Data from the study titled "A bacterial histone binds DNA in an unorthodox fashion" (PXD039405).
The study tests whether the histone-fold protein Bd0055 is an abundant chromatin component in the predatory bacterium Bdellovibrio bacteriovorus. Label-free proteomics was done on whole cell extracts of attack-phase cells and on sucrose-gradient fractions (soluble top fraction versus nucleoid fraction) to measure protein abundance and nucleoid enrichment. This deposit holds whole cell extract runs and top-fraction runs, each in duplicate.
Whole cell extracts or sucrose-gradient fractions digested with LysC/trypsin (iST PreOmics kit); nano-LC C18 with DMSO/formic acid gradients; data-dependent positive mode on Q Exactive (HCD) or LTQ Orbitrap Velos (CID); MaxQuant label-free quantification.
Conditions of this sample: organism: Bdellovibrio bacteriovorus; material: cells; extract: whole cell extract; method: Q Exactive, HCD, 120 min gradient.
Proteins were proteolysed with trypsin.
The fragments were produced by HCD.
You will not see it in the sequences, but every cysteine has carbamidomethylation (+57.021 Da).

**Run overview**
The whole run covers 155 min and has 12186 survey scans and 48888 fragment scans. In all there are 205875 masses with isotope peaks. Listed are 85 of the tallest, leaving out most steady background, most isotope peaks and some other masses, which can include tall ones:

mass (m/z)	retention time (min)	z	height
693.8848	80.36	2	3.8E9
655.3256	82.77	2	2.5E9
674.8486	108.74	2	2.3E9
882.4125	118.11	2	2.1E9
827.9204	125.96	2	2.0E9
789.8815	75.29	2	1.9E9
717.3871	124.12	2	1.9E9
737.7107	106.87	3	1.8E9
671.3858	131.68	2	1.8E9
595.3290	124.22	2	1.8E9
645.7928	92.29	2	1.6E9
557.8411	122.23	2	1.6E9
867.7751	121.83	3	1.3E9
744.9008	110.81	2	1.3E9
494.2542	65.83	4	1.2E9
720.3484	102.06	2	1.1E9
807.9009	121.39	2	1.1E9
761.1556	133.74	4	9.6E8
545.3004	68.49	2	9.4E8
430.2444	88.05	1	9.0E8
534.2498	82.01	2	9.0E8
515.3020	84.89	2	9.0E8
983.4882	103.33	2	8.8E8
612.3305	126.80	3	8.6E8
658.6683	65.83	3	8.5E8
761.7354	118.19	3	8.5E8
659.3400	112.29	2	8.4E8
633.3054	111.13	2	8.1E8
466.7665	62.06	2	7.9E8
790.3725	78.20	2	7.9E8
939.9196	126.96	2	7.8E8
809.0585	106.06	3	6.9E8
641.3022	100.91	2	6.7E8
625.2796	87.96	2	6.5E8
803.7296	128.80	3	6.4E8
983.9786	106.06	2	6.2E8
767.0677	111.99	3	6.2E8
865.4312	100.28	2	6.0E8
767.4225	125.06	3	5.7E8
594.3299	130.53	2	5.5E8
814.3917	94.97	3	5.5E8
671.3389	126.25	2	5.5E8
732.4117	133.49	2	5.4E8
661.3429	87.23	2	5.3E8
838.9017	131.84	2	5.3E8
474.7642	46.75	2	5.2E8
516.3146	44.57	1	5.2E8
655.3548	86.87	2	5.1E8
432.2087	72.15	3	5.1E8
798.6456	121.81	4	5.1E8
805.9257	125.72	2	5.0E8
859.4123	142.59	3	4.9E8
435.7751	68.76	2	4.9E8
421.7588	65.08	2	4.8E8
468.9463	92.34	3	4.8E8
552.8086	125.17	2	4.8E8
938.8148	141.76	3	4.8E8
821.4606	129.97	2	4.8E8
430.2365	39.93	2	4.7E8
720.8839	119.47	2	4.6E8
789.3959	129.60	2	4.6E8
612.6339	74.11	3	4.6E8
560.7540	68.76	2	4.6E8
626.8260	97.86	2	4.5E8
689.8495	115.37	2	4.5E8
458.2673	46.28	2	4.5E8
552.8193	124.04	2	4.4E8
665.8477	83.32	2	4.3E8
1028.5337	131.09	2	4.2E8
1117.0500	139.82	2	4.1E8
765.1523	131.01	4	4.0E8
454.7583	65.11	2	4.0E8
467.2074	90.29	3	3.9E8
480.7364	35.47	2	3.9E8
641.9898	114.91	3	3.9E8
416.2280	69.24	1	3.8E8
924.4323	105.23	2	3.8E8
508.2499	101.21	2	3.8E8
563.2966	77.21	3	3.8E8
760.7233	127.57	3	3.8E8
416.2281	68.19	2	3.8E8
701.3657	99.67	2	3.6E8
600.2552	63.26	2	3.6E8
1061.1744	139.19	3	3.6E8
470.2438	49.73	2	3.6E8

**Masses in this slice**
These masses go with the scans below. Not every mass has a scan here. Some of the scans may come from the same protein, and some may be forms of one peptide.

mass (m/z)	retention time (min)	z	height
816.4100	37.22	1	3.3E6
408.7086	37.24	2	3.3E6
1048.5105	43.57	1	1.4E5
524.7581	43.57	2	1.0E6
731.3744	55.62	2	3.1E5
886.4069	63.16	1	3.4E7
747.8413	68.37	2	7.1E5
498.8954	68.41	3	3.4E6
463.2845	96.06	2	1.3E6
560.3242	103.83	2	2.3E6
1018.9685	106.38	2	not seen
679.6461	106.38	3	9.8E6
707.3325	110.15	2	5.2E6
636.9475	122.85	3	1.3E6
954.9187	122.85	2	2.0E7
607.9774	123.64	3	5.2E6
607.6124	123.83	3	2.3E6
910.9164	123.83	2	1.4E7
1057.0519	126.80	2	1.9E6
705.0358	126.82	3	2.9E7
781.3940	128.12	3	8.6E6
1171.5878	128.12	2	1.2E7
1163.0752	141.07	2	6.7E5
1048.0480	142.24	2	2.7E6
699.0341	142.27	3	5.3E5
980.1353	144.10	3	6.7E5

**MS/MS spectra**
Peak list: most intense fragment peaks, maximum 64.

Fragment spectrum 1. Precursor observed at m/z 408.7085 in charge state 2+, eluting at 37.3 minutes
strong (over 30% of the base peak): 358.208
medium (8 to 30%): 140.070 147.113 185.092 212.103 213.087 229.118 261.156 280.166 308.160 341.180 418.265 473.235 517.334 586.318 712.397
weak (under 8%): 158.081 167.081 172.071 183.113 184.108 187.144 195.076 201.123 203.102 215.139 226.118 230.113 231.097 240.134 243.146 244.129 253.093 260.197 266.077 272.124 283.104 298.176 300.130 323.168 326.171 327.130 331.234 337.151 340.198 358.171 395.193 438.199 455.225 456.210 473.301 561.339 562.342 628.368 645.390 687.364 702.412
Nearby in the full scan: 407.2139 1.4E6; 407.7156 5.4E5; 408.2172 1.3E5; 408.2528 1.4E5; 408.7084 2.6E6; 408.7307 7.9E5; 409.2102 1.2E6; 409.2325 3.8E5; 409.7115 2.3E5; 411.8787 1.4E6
Call: ETLDPNK
Est. probability: 99%
From: Energy-dependent translational throttle protein EttA (ettA, Q6MNC7)
Assignments:
147.11  y1
184.11  PN-CO internal
187.14  TL-CO internal
201.12  LD-CO internal
203.10  a2
212.10  PN internal
213.09  b2-H2O
215.14  TL internal
229.12  LD internal
231.10  b2
243.15  y2-H2O
244.13  y2-NH3
261.16  y2
326.17  b3-H2O
327.13  DPN internal
340.20  y3-H2O
341.18  y3-NH3
358.21  y3
455.23  y4-H2O
456.21  y4-NH3
473.24  y4
586.32  y5
687.36  y6

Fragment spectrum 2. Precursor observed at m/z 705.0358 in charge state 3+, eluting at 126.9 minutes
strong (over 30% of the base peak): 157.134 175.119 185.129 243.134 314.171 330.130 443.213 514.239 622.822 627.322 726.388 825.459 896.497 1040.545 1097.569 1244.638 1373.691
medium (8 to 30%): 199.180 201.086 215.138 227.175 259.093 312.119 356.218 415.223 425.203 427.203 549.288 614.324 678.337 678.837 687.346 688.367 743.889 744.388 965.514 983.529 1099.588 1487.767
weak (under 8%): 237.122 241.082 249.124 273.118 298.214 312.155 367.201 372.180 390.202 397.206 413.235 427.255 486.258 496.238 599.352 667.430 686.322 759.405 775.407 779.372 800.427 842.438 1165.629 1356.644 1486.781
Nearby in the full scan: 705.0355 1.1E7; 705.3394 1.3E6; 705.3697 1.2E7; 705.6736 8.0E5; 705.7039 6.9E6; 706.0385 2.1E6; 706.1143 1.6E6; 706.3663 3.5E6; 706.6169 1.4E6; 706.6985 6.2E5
Call: ALEEALLEFGGSAVVISHDR
Est. probability: 99%
From: Energy-dependent translational throttle protein EttA (ettA, Q6MNC7)
Assignments:
157.13  a2
175.12  y1
185.13  b2
199.18  LL-CO internal
201.09  EA internal
215.14  LE-CO internal
227.18  LL internal
241.08  EE-H2O internal
243.13  LE internal
259.09  EE internal
273.12  y2-NH3
298.21  ALL internal
312.12  EEA-H2O internal
314.17  b3
330.13  EEA internal
356.22  LLE internal
390.20  LEF internal
413.24  y7++
425.20  b4-H2O
427.20  y3
427.26  EALL internal
443.21  b4
496.24  b5-H2O
514.24  y4
549.29  y11++
622.82  y12++
627.32  y5
678.34  y13-H2O++
678.84  y13-NH3++
687.35  y13++
726.39  y6
743.89  y14++
744.39  y14++ isotope
800.43  y15++
825.46  y7
896.50  y8
965.51  y9-H2O
983.53  y9
1040.55  y10
1097.57  y11
1244.64  y12
1356.64  y13-NH3
1373.69  y13
1486.78  b15

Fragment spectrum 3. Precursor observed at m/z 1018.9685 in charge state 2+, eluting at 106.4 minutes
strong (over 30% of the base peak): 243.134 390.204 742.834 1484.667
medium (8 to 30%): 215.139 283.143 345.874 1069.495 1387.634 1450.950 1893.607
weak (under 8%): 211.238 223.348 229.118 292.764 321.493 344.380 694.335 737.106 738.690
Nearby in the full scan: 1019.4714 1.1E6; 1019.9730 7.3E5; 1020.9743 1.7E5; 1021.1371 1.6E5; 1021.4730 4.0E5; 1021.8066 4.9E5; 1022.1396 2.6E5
Call: IEFYPGNFTEYEEDRK
Est. probability: 90%
From: Energy-dependent translational throttle protein EttA (ettA, Q6MNC7)
Assignments:
215.14  a2
243.13  b2
390.20  b3
742.83  y12++
1069.50  b9
1387.63  y11
1484.67  y12

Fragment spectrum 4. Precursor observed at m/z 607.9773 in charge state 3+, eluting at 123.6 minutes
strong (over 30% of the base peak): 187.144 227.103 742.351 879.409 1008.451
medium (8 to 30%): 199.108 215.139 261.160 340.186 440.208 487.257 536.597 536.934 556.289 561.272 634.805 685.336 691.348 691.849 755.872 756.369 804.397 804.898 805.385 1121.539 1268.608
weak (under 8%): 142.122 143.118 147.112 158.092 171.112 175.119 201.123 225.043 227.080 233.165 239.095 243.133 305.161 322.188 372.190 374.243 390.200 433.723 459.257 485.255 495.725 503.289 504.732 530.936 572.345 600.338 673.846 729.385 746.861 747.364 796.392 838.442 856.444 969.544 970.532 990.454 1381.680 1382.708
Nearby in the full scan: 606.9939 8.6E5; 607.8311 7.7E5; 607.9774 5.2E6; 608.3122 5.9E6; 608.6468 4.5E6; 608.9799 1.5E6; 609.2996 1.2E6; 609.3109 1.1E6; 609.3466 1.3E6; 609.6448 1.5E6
Call: TIPELFLEHGEAYFR
Est. probability: 99%
From: Shikimate synthase (aroK, Q6MHP6)
Assignments:
158.09  y1-NH3
175.12  y1
187.14  a2
199.11  PE-CO internal
215.14  b2
227.10  PE internal
233.17  LF-CO internal
243.13  y3++
261.16  LF internal
305.16  y2-NH3
322.19  y2
340.19  IPE internal
372.19  ELF-H2O internal
374.24  LFL internal
390.20  ELF internal
440.21  y7++
485.26  y3
487.26  PELF internal
495.73  y8-H2O++
503.29  ELFL internal
504.73  y8++
536.60  y13+++
536.93  y13+++ isotope
556.29  y4
561.27  y9++
600.34  PELFL internal
634.81  y10++
685.34  y5
691.35  y11++
691.85  y11++ isotope
729.39  PELFLE internal
742.35  y6
746.86  y12-H2O++
747.36  y12-NH3++
755.87  y12++
756.37  y12++ isotope
804.40  y13++
804.90  y13++ isotope
879.41  y7
990.45  y8-H2O
1008.45  y8
1121.54  y9
1268.61  y10
1381.68  y11

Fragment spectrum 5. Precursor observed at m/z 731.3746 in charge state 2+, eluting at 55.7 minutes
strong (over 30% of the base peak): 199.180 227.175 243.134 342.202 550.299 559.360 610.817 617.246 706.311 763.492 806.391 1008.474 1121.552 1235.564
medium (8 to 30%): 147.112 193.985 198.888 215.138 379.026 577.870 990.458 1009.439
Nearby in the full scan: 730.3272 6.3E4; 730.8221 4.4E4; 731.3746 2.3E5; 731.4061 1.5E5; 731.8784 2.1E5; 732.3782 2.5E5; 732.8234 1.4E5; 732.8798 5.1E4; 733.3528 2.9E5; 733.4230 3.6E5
Call: unknown

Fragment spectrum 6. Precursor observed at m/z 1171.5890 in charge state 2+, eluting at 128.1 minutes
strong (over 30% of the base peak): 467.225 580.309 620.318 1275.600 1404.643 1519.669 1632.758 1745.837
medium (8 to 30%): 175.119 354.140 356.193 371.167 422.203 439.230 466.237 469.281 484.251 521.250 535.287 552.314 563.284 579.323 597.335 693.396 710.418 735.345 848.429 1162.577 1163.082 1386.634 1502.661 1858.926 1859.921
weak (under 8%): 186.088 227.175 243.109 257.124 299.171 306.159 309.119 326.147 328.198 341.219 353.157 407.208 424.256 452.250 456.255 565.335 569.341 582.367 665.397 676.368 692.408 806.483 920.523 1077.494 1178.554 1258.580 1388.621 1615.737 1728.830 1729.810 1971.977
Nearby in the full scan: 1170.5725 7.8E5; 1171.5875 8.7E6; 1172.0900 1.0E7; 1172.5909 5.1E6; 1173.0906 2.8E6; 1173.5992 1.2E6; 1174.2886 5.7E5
Call: QGANLLLLDEPTNDLDVNTMR
Est. probability: 99%
From: Energy-dependent translational throttle protein EttA (ettA, Q6MNC7)
Assignments:
175.12  y1
186.09  b2
227.18  LL internal
243.11  GAN internal
257.12  b3
299.17  ANL internal
306.16  y2
341.22  NLL internal
353.16  b4-H2O
354.14  b4-NH3
356.19  GANL internal
371.17  b4
407.21  y3
456.26  a5
466.24  b5-H2O
467.23  b5-NH3
484.25  b5
521.25  y4
569.34  a6
579.32  b6-H2O
580.31  b6-NH3
597.34  b6
620.32  y5
692.41  b7-H2O
693.40  b7-NH3
710.42  b7
735.35  y6
806.48  b8-NH3
848.43  y7
920.52  b9-H2O
1077.49  y9
1162.58  parent-H2O++
1163.08  parent-NH3++
1178.55  y10
1258.58  y11-NH3
1275.60  y11
1386.63  y12-H2O
1404.64  y12
1519.67  y13
1615.74  y14-NH3
1632.76  y14
1745.84  y15
1858.93  y16
1859.92  y16 isotope

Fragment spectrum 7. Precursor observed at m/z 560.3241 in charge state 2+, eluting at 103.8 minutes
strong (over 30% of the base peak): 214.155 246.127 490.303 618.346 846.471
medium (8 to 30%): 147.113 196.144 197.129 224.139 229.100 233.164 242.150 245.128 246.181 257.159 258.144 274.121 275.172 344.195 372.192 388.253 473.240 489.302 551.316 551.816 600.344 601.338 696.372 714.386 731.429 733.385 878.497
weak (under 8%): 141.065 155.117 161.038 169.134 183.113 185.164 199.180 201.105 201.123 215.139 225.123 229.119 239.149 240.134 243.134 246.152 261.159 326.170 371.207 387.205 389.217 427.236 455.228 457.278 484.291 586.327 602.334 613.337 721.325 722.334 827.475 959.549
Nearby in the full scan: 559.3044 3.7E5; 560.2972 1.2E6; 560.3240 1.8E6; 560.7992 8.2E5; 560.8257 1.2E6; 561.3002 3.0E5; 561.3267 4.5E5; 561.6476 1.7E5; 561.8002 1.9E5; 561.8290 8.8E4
Call: QLFLETLQK
Est. probability: 99%
From: Shikimate synthase (aroK, Q6MHP6)
Assignments:
147.11  y1
197.13  TL-H2O internal
214.16  a2
215.14  TL internal
224.14  b2-H2O
225.12  b2-NH3
233.16  LF-CO internal
242.15  b2
243.13  LE internal
257.16  y2-H2O
258.14  y2-NH3
261.16  LF internal
275.17  y2
371.21  b3-H2O
372.19  b3-NH3
388.25  y3
389.22  b3
484.29  b4-H2O
489.30  y4
551.32  parent-H2O++
551.82  parent-NH3++
613.34  b5-H2O
618.35  y5
714.39  b6-H2O
731.43  y6
827.48  b7-H2O
878.50  y7

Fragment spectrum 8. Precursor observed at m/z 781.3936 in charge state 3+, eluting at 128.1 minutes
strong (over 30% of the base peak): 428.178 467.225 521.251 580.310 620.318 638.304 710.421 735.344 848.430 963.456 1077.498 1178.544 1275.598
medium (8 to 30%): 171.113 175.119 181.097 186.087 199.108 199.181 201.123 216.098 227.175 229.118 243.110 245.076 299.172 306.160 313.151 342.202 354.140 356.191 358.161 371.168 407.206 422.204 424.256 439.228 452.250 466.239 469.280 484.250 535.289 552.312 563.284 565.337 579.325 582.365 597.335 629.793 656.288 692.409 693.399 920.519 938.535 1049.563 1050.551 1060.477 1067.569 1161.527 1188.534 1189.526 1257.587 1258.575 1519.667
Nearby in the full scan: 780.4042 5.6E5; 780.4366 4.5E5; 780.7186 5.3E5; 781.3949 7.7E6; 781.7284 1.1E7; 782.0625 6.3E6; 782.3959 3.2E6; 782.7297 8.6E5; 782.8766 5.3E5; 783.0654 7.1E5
The same neutral mass as scan 6, at another charge and at about the same time. Shared peaks include scan 6's y4, y5, y6, y7, y9, y10, y11 and y13.
Call: QGANLLLLDEPTNDLDVNTMR
Est. probability: 99%
From: Energy-dependent translational throttle protein EttA (ettA, Q6MNC7)
Assignments:
171.11  PT-CO internal
175.12  y1
181.10  PT-H2O internal
186.09  b2
199.11  PT internal
199.18  LL-CO internal
201.12  LD-CO internal
216.10  TN internal
227.18  LL internal
229.12  LD internal
243.11  GAN internal
245.08  DE internal
299.17  ANL internal
306.16  y2
313.15  PTN internal
342.20  LLD internal
354.14  b4-NH3
356.19  GANL internal
358.16  LDE internal
371.17  b4
407.21  y3
428.18  PTND internal
466.24  b5-H2O
467.23  b5-NH3
484.25  b5
521.25  y4
579.33  b6-H2O
580.31  b6-NH3
597.34  b6
620.32  y5
629.79  y11-NH3++
638.30  y11++
656.29  PTNDLD internal
692.41  b7-H2O
693.40  b7-NH3
710.42  b7
735.34  y6
848.43  y7
920.52  b9-H2O
938.54  b9
963.46  y8
1049.56  b10-H2O
1050.55  b10-NH3
1060.48  y9-NH3
1067.57  b10
1077.50  y9
1161.53  y10-NH3
1178.54  y10
1257.59  y11-H2O
1258.58  y11-NH3
1275.60  y11
1519.67  y13

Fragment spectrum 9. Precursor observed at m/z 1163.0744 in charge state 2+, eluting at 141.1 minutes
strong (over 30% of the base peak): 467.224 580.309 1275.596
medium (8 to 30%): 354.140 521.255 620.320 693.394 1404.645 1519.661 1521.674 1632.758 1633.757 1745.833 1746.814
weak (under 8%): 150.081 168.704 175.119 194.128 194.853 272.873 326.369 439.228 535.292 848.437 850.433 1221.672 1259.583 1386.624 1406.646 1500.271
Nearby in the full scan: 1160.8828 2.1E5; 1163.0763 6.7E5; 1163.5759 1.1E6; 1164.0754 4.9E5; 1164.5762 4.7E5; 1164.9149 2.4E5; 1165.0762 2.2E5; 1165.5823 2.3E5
Against scan 8, the neutral mass is about 17.02 Da lighter. The peaks in common include that scan's y1, y4, y5, y7, y11 and y13. Moved by the same mass: that scan's b4 to 354.14, b5 to 467.22, b6 to 580.31, b7 to 693.39.
Call: (pyro)-QGANLLLLDEPTNDLDVNTMR
Est. probability: 99%
From: Energy-dependent translational throttle protein EttA (ettA, Q6MNC7)
Assignments:
175.12  y1
354.14  b4
439.23  a5
467.22  b5
521.26  y4
580.31  b6
620.32  y5
693.39  b7
848.44  y7
1275.60  y11
1386.62  y12-H2O
1404.65  y12
1519.66  y13
1632.76  y14
1633.76  y14 isotope
1745.83  y15

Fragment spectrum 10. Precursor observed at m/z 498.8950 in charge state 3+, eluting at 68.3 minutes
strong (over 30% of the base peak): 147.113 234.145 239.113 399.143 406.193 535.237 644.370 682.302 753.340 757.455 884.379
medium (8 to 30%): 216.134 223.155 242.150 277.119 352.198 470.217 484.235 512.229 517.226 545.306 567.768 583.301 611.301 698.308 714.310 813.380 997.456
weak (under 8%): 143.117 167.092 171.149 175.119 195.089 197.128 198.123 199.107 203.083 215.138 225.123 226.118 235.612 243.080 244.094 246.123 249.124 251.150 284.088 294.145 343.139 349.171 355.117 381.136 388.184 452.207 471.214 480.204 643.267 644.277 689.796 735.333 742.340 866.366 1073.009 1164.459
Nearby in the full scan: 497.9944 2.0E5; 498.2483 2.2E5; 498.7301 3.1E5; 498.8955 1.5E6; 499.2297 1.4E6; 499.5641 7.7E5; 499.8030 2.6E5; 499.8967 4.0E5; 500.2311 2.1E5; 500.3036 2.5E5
Call: VCTHIMAFEGDSK
Est. probability: 99%
From: Energy-dependent translational throttle protein EttA (ettA, Q6MNC7)
Assignments:
147.11  y1
195.09  y4-NH3++
203.08  MA internal
216.13  y2-H2O
223.16  HI-CO internal
234.15  y2
239.11  TH internal
249.12  FE-CO internal
251.15  HI internal
277.12  FE internal
343.14  b3-H2O
349.17  y3
352.20  THI internal
381.14  CTH-H2O internal
388.18  y4-H2O
399.14  CTH internal
406.19  y4
480.20  b4-H2O
512.23  CTHI internal
517.23  y5-H2O
535.24  y5
567.77  y10++
583.30  a5
611.30  b5
682.30  y6
689.80  y12-NH3++
698.31  y12++
735.33  y7-H2O
742.34  b6
753.34  y7
813.38  b7
866.37  y8-H2O
884.38  y8
997.46  y9

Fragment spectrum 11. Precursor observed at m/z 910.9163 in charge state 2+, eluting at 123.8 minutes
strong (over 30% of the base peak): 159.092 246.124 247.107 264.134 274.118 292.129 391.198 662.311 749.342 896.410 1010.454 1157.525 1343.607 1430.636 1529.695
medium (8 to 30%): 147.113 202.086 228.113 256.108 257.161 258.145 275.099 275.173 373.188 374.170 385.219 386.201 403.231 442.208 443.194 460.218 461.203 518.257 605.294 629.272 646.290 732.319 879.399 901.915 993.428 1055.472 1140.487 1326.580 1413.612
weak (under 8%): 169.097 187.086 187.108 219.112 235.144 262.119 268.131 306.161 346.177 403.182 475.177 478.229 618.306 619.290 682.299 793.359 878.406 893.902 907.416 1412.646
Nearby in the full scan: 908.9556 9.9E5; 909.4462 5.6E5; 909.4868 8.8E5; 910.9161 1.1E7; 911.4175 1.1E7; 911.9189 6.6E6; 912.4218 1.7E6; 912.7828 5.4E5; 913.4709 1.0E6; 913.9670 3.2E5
Call: QYVSWFNFSGSDQQK
Est. probability: 99%
From: Energy-dependent translational throttle protein EttA (ettA, Q6MNC7)
Assignments:
147.11  y1
159.09  W immonium
169.10  VS-H2O internal
187.11  VS internal
257.16  y2-H2O
258.15  y2-NH3
262.12  FN internal
264.13  a2
274.12  b2-H2O
275.10  b2-NH3
275.17  y2
292.13  b2
373.19  b3-H2O
374.17  b3-NH3
385.22  y3-H2O
386.20  y3-NH3
391.20  b3
403.23  y3
460.22  b4-H2O
461.20  b4-NH3
478.23  b4
518.26  y4
605.29  y5
662.31  y6
732.32  y7-NH3
749.34  y7
793.36  b6-H2O
878.41  y8-H2O
896.41  y8
901.92  parent-H2O++
907.42  b7-H2O
993.43  y9-NH3
1010.45  y9
1055.47  b8-NH3
1140.49  y10-NH3
1157.53  y10
1326.58  y11-NH3
1343.61  y11
1413.61  y12-NH3
1430.64  y12
1529.70  y13

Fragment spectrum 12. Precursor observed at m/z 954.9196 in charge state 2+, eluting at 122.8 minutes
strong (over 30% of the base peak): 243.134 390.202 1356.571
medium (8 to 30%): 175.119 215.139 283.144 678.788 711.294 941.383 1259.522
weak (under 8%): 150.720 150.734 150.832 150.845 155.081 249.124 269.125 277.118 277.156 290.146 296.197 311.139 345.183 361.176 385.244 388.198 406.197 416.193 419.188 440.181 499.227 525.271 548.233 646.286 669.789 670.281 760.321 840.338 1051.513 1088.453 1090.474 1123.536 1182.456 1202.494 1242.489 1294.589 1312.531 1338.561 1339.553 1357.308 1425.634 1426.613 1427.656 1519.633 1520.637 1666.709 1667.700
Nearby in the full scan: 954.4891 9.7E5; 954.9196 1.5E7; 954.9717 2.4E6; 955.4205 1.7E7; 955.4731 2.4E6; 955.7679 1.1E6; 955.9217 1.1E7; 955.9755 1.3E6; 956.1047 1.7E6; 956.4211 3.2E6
Against scan 3, this peptide measures about 128.10 Da lighter. Shared peaks include that scan's b2 and b3. Shifted by that mass, divided by the ion's charge: that scan's y11 to 1259.52 (y10 here), y12 to 1356.57 (y11 here), y12++ to 678.79 (y11++ here).
Call: IEFYPGNFTEYEEDR
Est. probability: 99%
From: Energy-dependent translational throttle protein EttA (ettA, Q6MNC7)
Assignments:
155.08  PG internal
175.12  y1
215.14  a2
243.13  b2
249.12  FT internal
269.13  PGN internal
277.12  EF internal
283.14  FY-CO internal
290.15  y2
311.14  FY internal
390.20  b3
416.19  PGNF internal
419.19  y3
440.18  EFY internal
548.23  y4
646.29  PGNFTE internal
669.79  y11-H2O++
670.28  y11-NH3++
678.79  y11++
711.29  y5
760.32  y12++
840.34  y6
941.38  y7
1088.45  y8
1202.49  y9
1242.49  y10-NH3
1259.52  y10
1338.56  y11-H2O
1339.55  y11-NH3
1356.57  y11
1519.63  y12
1520.64  y12 isotope
1666.71  y13
1667.70  y13 isotope

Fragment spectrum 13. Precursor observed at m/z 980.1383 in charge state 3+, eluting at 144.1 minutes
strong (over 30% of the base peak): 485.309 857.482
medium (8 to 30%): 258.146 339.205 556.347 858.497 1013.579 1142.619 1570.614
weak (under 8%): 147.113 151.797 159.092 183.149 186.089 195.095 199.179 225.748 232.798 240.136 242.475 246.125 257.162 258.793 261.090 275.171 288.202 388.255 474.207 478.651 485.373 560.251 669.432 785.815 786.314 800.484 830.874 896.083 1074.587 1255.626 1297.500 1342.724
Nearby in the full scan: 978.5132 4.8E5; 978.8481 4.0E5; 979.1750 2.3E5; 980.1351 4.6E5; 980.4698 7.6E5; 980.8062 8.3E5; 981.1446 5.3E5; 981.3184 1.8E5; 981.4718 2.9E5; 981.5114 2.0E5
Call: SWQGTSTDDQGFMELIEGVGMIAPLQK
Est. probability: 90%
From: Shikimate synthase (aroK, Q6MHP6)
Assignments:
147.11  y1
159.09  W immonium
186.09  QG internal
246.13  a2
257.16  y2-H2O
258.15  y2-NH3
261.09  ME internal
275.17  y2
339.21  PLQ internal
388.26  y3
485.31  y4
556.35  y5
560.25  b5
669.43  y6
800.48  y7
857.48  y8
1013.58  y10
1142.62  y11
1570.61  b14

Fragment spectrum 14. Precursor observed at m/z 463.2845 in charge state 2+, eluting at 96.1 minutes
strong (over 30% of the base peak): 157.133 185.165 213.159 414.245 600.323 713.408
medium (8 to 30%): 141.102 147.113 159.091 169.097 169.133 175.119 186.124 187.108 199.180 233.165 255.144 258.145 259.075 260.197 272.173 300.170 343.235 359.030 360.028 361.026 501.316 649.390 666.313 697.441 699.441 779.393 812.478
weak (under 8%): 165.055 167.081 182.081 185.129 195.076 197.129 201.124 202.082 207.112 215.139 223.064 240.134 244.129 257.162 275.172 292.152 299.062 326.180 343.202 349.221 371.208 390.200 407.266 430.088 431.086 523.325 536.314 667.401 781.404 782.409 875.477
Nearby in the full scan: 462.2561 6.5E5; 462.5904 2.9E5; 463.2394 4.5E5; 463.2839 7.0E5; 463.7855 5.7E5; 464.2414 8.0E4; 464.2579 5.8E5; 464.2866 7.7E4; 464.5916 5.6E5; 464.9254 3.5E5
Call: IVIWAAPR
Est. probability: 99%
From: Shikimate synthase (aroK, Q6MHP6)
Assignments:
141.10  AP-CO internal
159.09  W immonium
169.10  AP internal
175.12  y1
185.17  a2
213.16  b2
240.13  AAP internal
255.14  y2-NH3
272.17  y2
292.15  y5-NH3++
300.17  IW internal
326.18  y3-NH3
371.21  IWA internal
414.25  y4
600.32  y5
713.41  y6
812.48  y7

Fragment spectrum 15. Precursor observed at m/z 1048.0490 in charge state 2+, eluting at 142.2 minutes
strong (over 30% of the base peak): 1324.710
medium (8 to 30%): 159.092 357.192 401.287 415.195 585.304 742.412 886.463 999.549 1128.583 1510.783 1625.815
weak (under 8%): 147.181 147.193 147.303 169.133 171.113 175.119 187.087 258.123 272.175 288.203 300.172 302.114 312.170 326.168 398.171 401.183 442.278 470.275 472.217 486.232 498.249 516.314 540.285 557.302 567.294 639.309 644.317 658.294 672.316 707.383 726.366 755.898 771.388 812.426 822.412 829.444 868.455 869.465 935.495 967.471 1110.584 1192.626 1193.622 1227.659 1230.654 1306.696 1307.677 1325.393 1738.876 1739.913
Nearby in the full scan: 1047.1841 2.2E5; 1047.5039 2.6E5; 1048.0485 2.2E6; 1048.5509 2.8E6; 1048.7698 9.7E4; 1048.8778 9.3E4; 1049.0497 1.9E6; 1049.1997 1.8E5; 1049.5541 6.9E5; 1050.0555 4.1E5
Call: VAWIDWPVELGSPEDLLR
Est. probability: 99%
From: Shikimate synthase (aroK, Q6MHP6)
Assignments:
159.09  W immonium
171.11  b2
175.12  y1
258.12  AW internal
272.18  WI-CO internal
288.20  y2
300.17  WI internal
302.11  DW internal
326.17  PVE internal
357.19  b3
401.29  y3
415.20  WID internal
442.28  a4
470.28  b4
486.23  AWID internal
516.31  y4
567.29  b5-H2O
585.30  b5
742.41  y6
755.90  y13++
771.39  b6
829.44  y7
868.46  y8-H2O
886.46  y8
999.55  y9
1110.58  y10-H2O
1128.58  y10
1227.66  y11
1306.70  y12-H2O
1307.68  y12-NH3
1324.71  y12
1510.78  y13
1625.82  y14

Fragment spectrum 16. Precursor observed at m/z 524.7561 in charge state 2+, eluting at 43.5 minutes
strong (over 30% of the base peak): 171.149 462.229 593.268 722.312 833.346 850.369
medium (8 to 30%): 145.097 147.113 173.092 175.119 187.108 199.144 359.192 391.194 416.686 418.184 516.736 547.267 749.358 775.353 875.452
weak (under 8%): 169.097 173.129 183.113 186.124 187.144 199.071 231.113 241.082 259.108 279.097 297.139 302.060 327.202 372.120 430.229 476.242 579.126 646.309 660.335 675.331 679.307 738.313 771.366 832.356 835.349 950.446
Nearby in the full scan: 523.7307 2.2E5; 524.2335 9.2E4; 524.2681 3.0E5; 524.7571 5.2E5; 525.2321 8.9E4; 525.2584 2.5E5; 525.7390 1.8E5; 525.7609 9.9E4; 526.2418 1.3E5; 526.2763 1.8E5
Call: VVQEMASER
Est. probability: 99%
From: Shikimate synthase (aroK, Q6MHP6)
Assignments:
171.15  a2
175.12  y1
199.14  b2
297.14  y5++
327.20  b3
391.19  y3
416.69  y7-H2O++
462.23  y4
593.27  y5
722.31  y6
832.36  y7-H2O
833.35  y7-NH3
850.37  y7

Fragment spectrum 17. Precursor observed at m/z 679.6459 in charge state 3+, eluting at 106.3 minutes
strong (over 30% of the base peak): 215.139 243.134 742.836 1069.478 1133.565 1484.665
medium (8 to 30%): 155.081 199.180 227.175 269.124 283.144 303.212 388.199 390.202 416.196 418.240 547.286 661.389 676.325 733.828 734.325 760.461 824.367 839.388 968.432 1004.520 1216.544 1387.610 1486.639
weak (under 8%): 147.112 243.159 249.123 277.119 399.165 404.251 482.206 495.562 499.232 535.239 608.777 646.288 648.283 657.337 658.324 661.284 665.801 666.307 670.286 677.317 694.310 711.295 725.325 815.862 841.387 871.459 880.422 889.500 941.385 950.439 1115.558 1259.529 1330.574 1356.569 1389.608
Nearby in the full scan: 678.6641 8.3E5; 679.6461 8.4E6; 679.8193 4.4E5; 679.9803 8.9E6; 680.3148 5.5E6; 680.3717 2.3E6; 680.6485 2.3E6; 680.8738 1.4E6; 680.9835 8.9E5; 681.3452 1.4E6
The same neutral mass as scan 3, in a different charge state and at about the same time. Recurring here: scan 3's b2, b3, y11, y12 and y12++.
Call: IEFYPGNFTEYEEDRK
Est. probability: 99%
From: Energy-dependent translational throttle protein EttA (ettA, Q6MNC7)
Assignments:
147.11  y1
155.08  PG internal
215.14  a2
243.13  b2
249.12  FT internal
269.12  PGN internal
277.12  EF internal
303.21  y2
390.20  b3
418.24  y3
535.24  y8++
547.29  y4
608.78  y9++
665.80  y10++
666.31  y10++ isotope
676.33  y5
694.31  y11++
733.83  y12-H2O++
734.33  y12-NH3++
742.84  y12++
815.86  y13-NH3++
824.37  y13++
839.39  y6
950.44  b8-H2O
1216.54  y9
1387.61  y11
1484.67  y12
Likely interfering peptide: LIEDEVGSISGLK, charge 2, m/z 680.37; its peaks: b2 227.18, y4 404.25, y7 661.39, y9 889.50, y10 1004.52, y11 1133.57

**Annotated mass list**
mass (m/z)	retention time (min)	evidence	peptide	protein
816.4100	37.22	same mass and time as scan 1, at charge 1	ETLDPNK	ettA
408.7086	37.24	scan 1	ETLDPNK	ettA
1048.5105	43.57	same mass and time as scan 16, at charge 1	VVQEMASER	aroK
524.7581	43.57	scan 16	VVQEMASER	aroK
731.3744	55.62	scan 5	unlabelled	-
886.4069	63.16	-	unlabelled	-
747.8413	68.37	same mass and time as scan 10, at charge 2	VCTHIMAFEGDSK	ettA
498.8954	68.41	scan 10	VCTHIMAFEGDSK	ettA
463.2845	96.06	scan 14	IVIWAAPR	aroK
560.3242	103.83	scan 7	QLFLETLQK	aroK
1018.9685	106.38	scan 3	IEFYPGNFTEYEEDRK	ettA
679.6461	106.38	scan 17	IEFYPGNFTEYEEDRK	ettA
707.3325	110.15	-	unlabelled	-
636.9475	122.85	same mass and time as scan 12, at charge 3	IEFYPGNFTEYEEDR	ettA
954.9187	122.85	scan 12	IEFYPGNFTEYEEDR	ettA
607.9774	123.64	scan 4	TIPELFLEHGEAYFR	aroK
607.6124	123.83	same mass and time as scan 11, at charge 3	QYVSWFNFSGSDQQK	ettA
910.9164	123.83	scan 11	QYVSWFNFSGSDQQK	ettA
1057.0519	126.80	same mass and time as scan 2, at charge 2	ALEEALLEFGGSAVVISHDR	ettA
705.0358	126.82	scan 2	ALEEALLEFGGSAVVISHDR	ettA
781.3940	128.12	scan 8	QGANLLLLDEPTNDLDVNTMR	ettA
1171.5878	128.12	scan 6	QGANLLLLDEPTNDLDVNTMR	ettA
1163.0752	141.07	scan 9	(pyro)-QGANLLLLDEPTNDLDVNTMR	ettA
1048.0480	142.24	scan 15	VAWIDWPVELGSPEDLLR	aroK
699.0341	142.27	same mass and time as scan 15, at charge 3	VAWIDWPVELGSPEDLLR	aroK
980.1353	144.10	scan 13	SWQGTSTDDQGFMELIEGVGMIAPLQK	aroK

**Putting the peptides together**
- Scans 1, 2, 3, 6, 8, 9, 10, 11, 12 and 17: 7 peptides of Energy-dependent translational throttle protein EttA (ettA, Q6MNC7). These scans cover residues 400-406, 430-444, 465-505 and 511-539 of its 556 residues.
- Scans 4, 7, 13, 14, 15 and 16: 6 peptides of Shikimate synthase (aroK, Q6MHP6). These scans cover residues 45-59, 64-72, 220-228, 255-272, 467-493 and 538-545 of its 608 residues.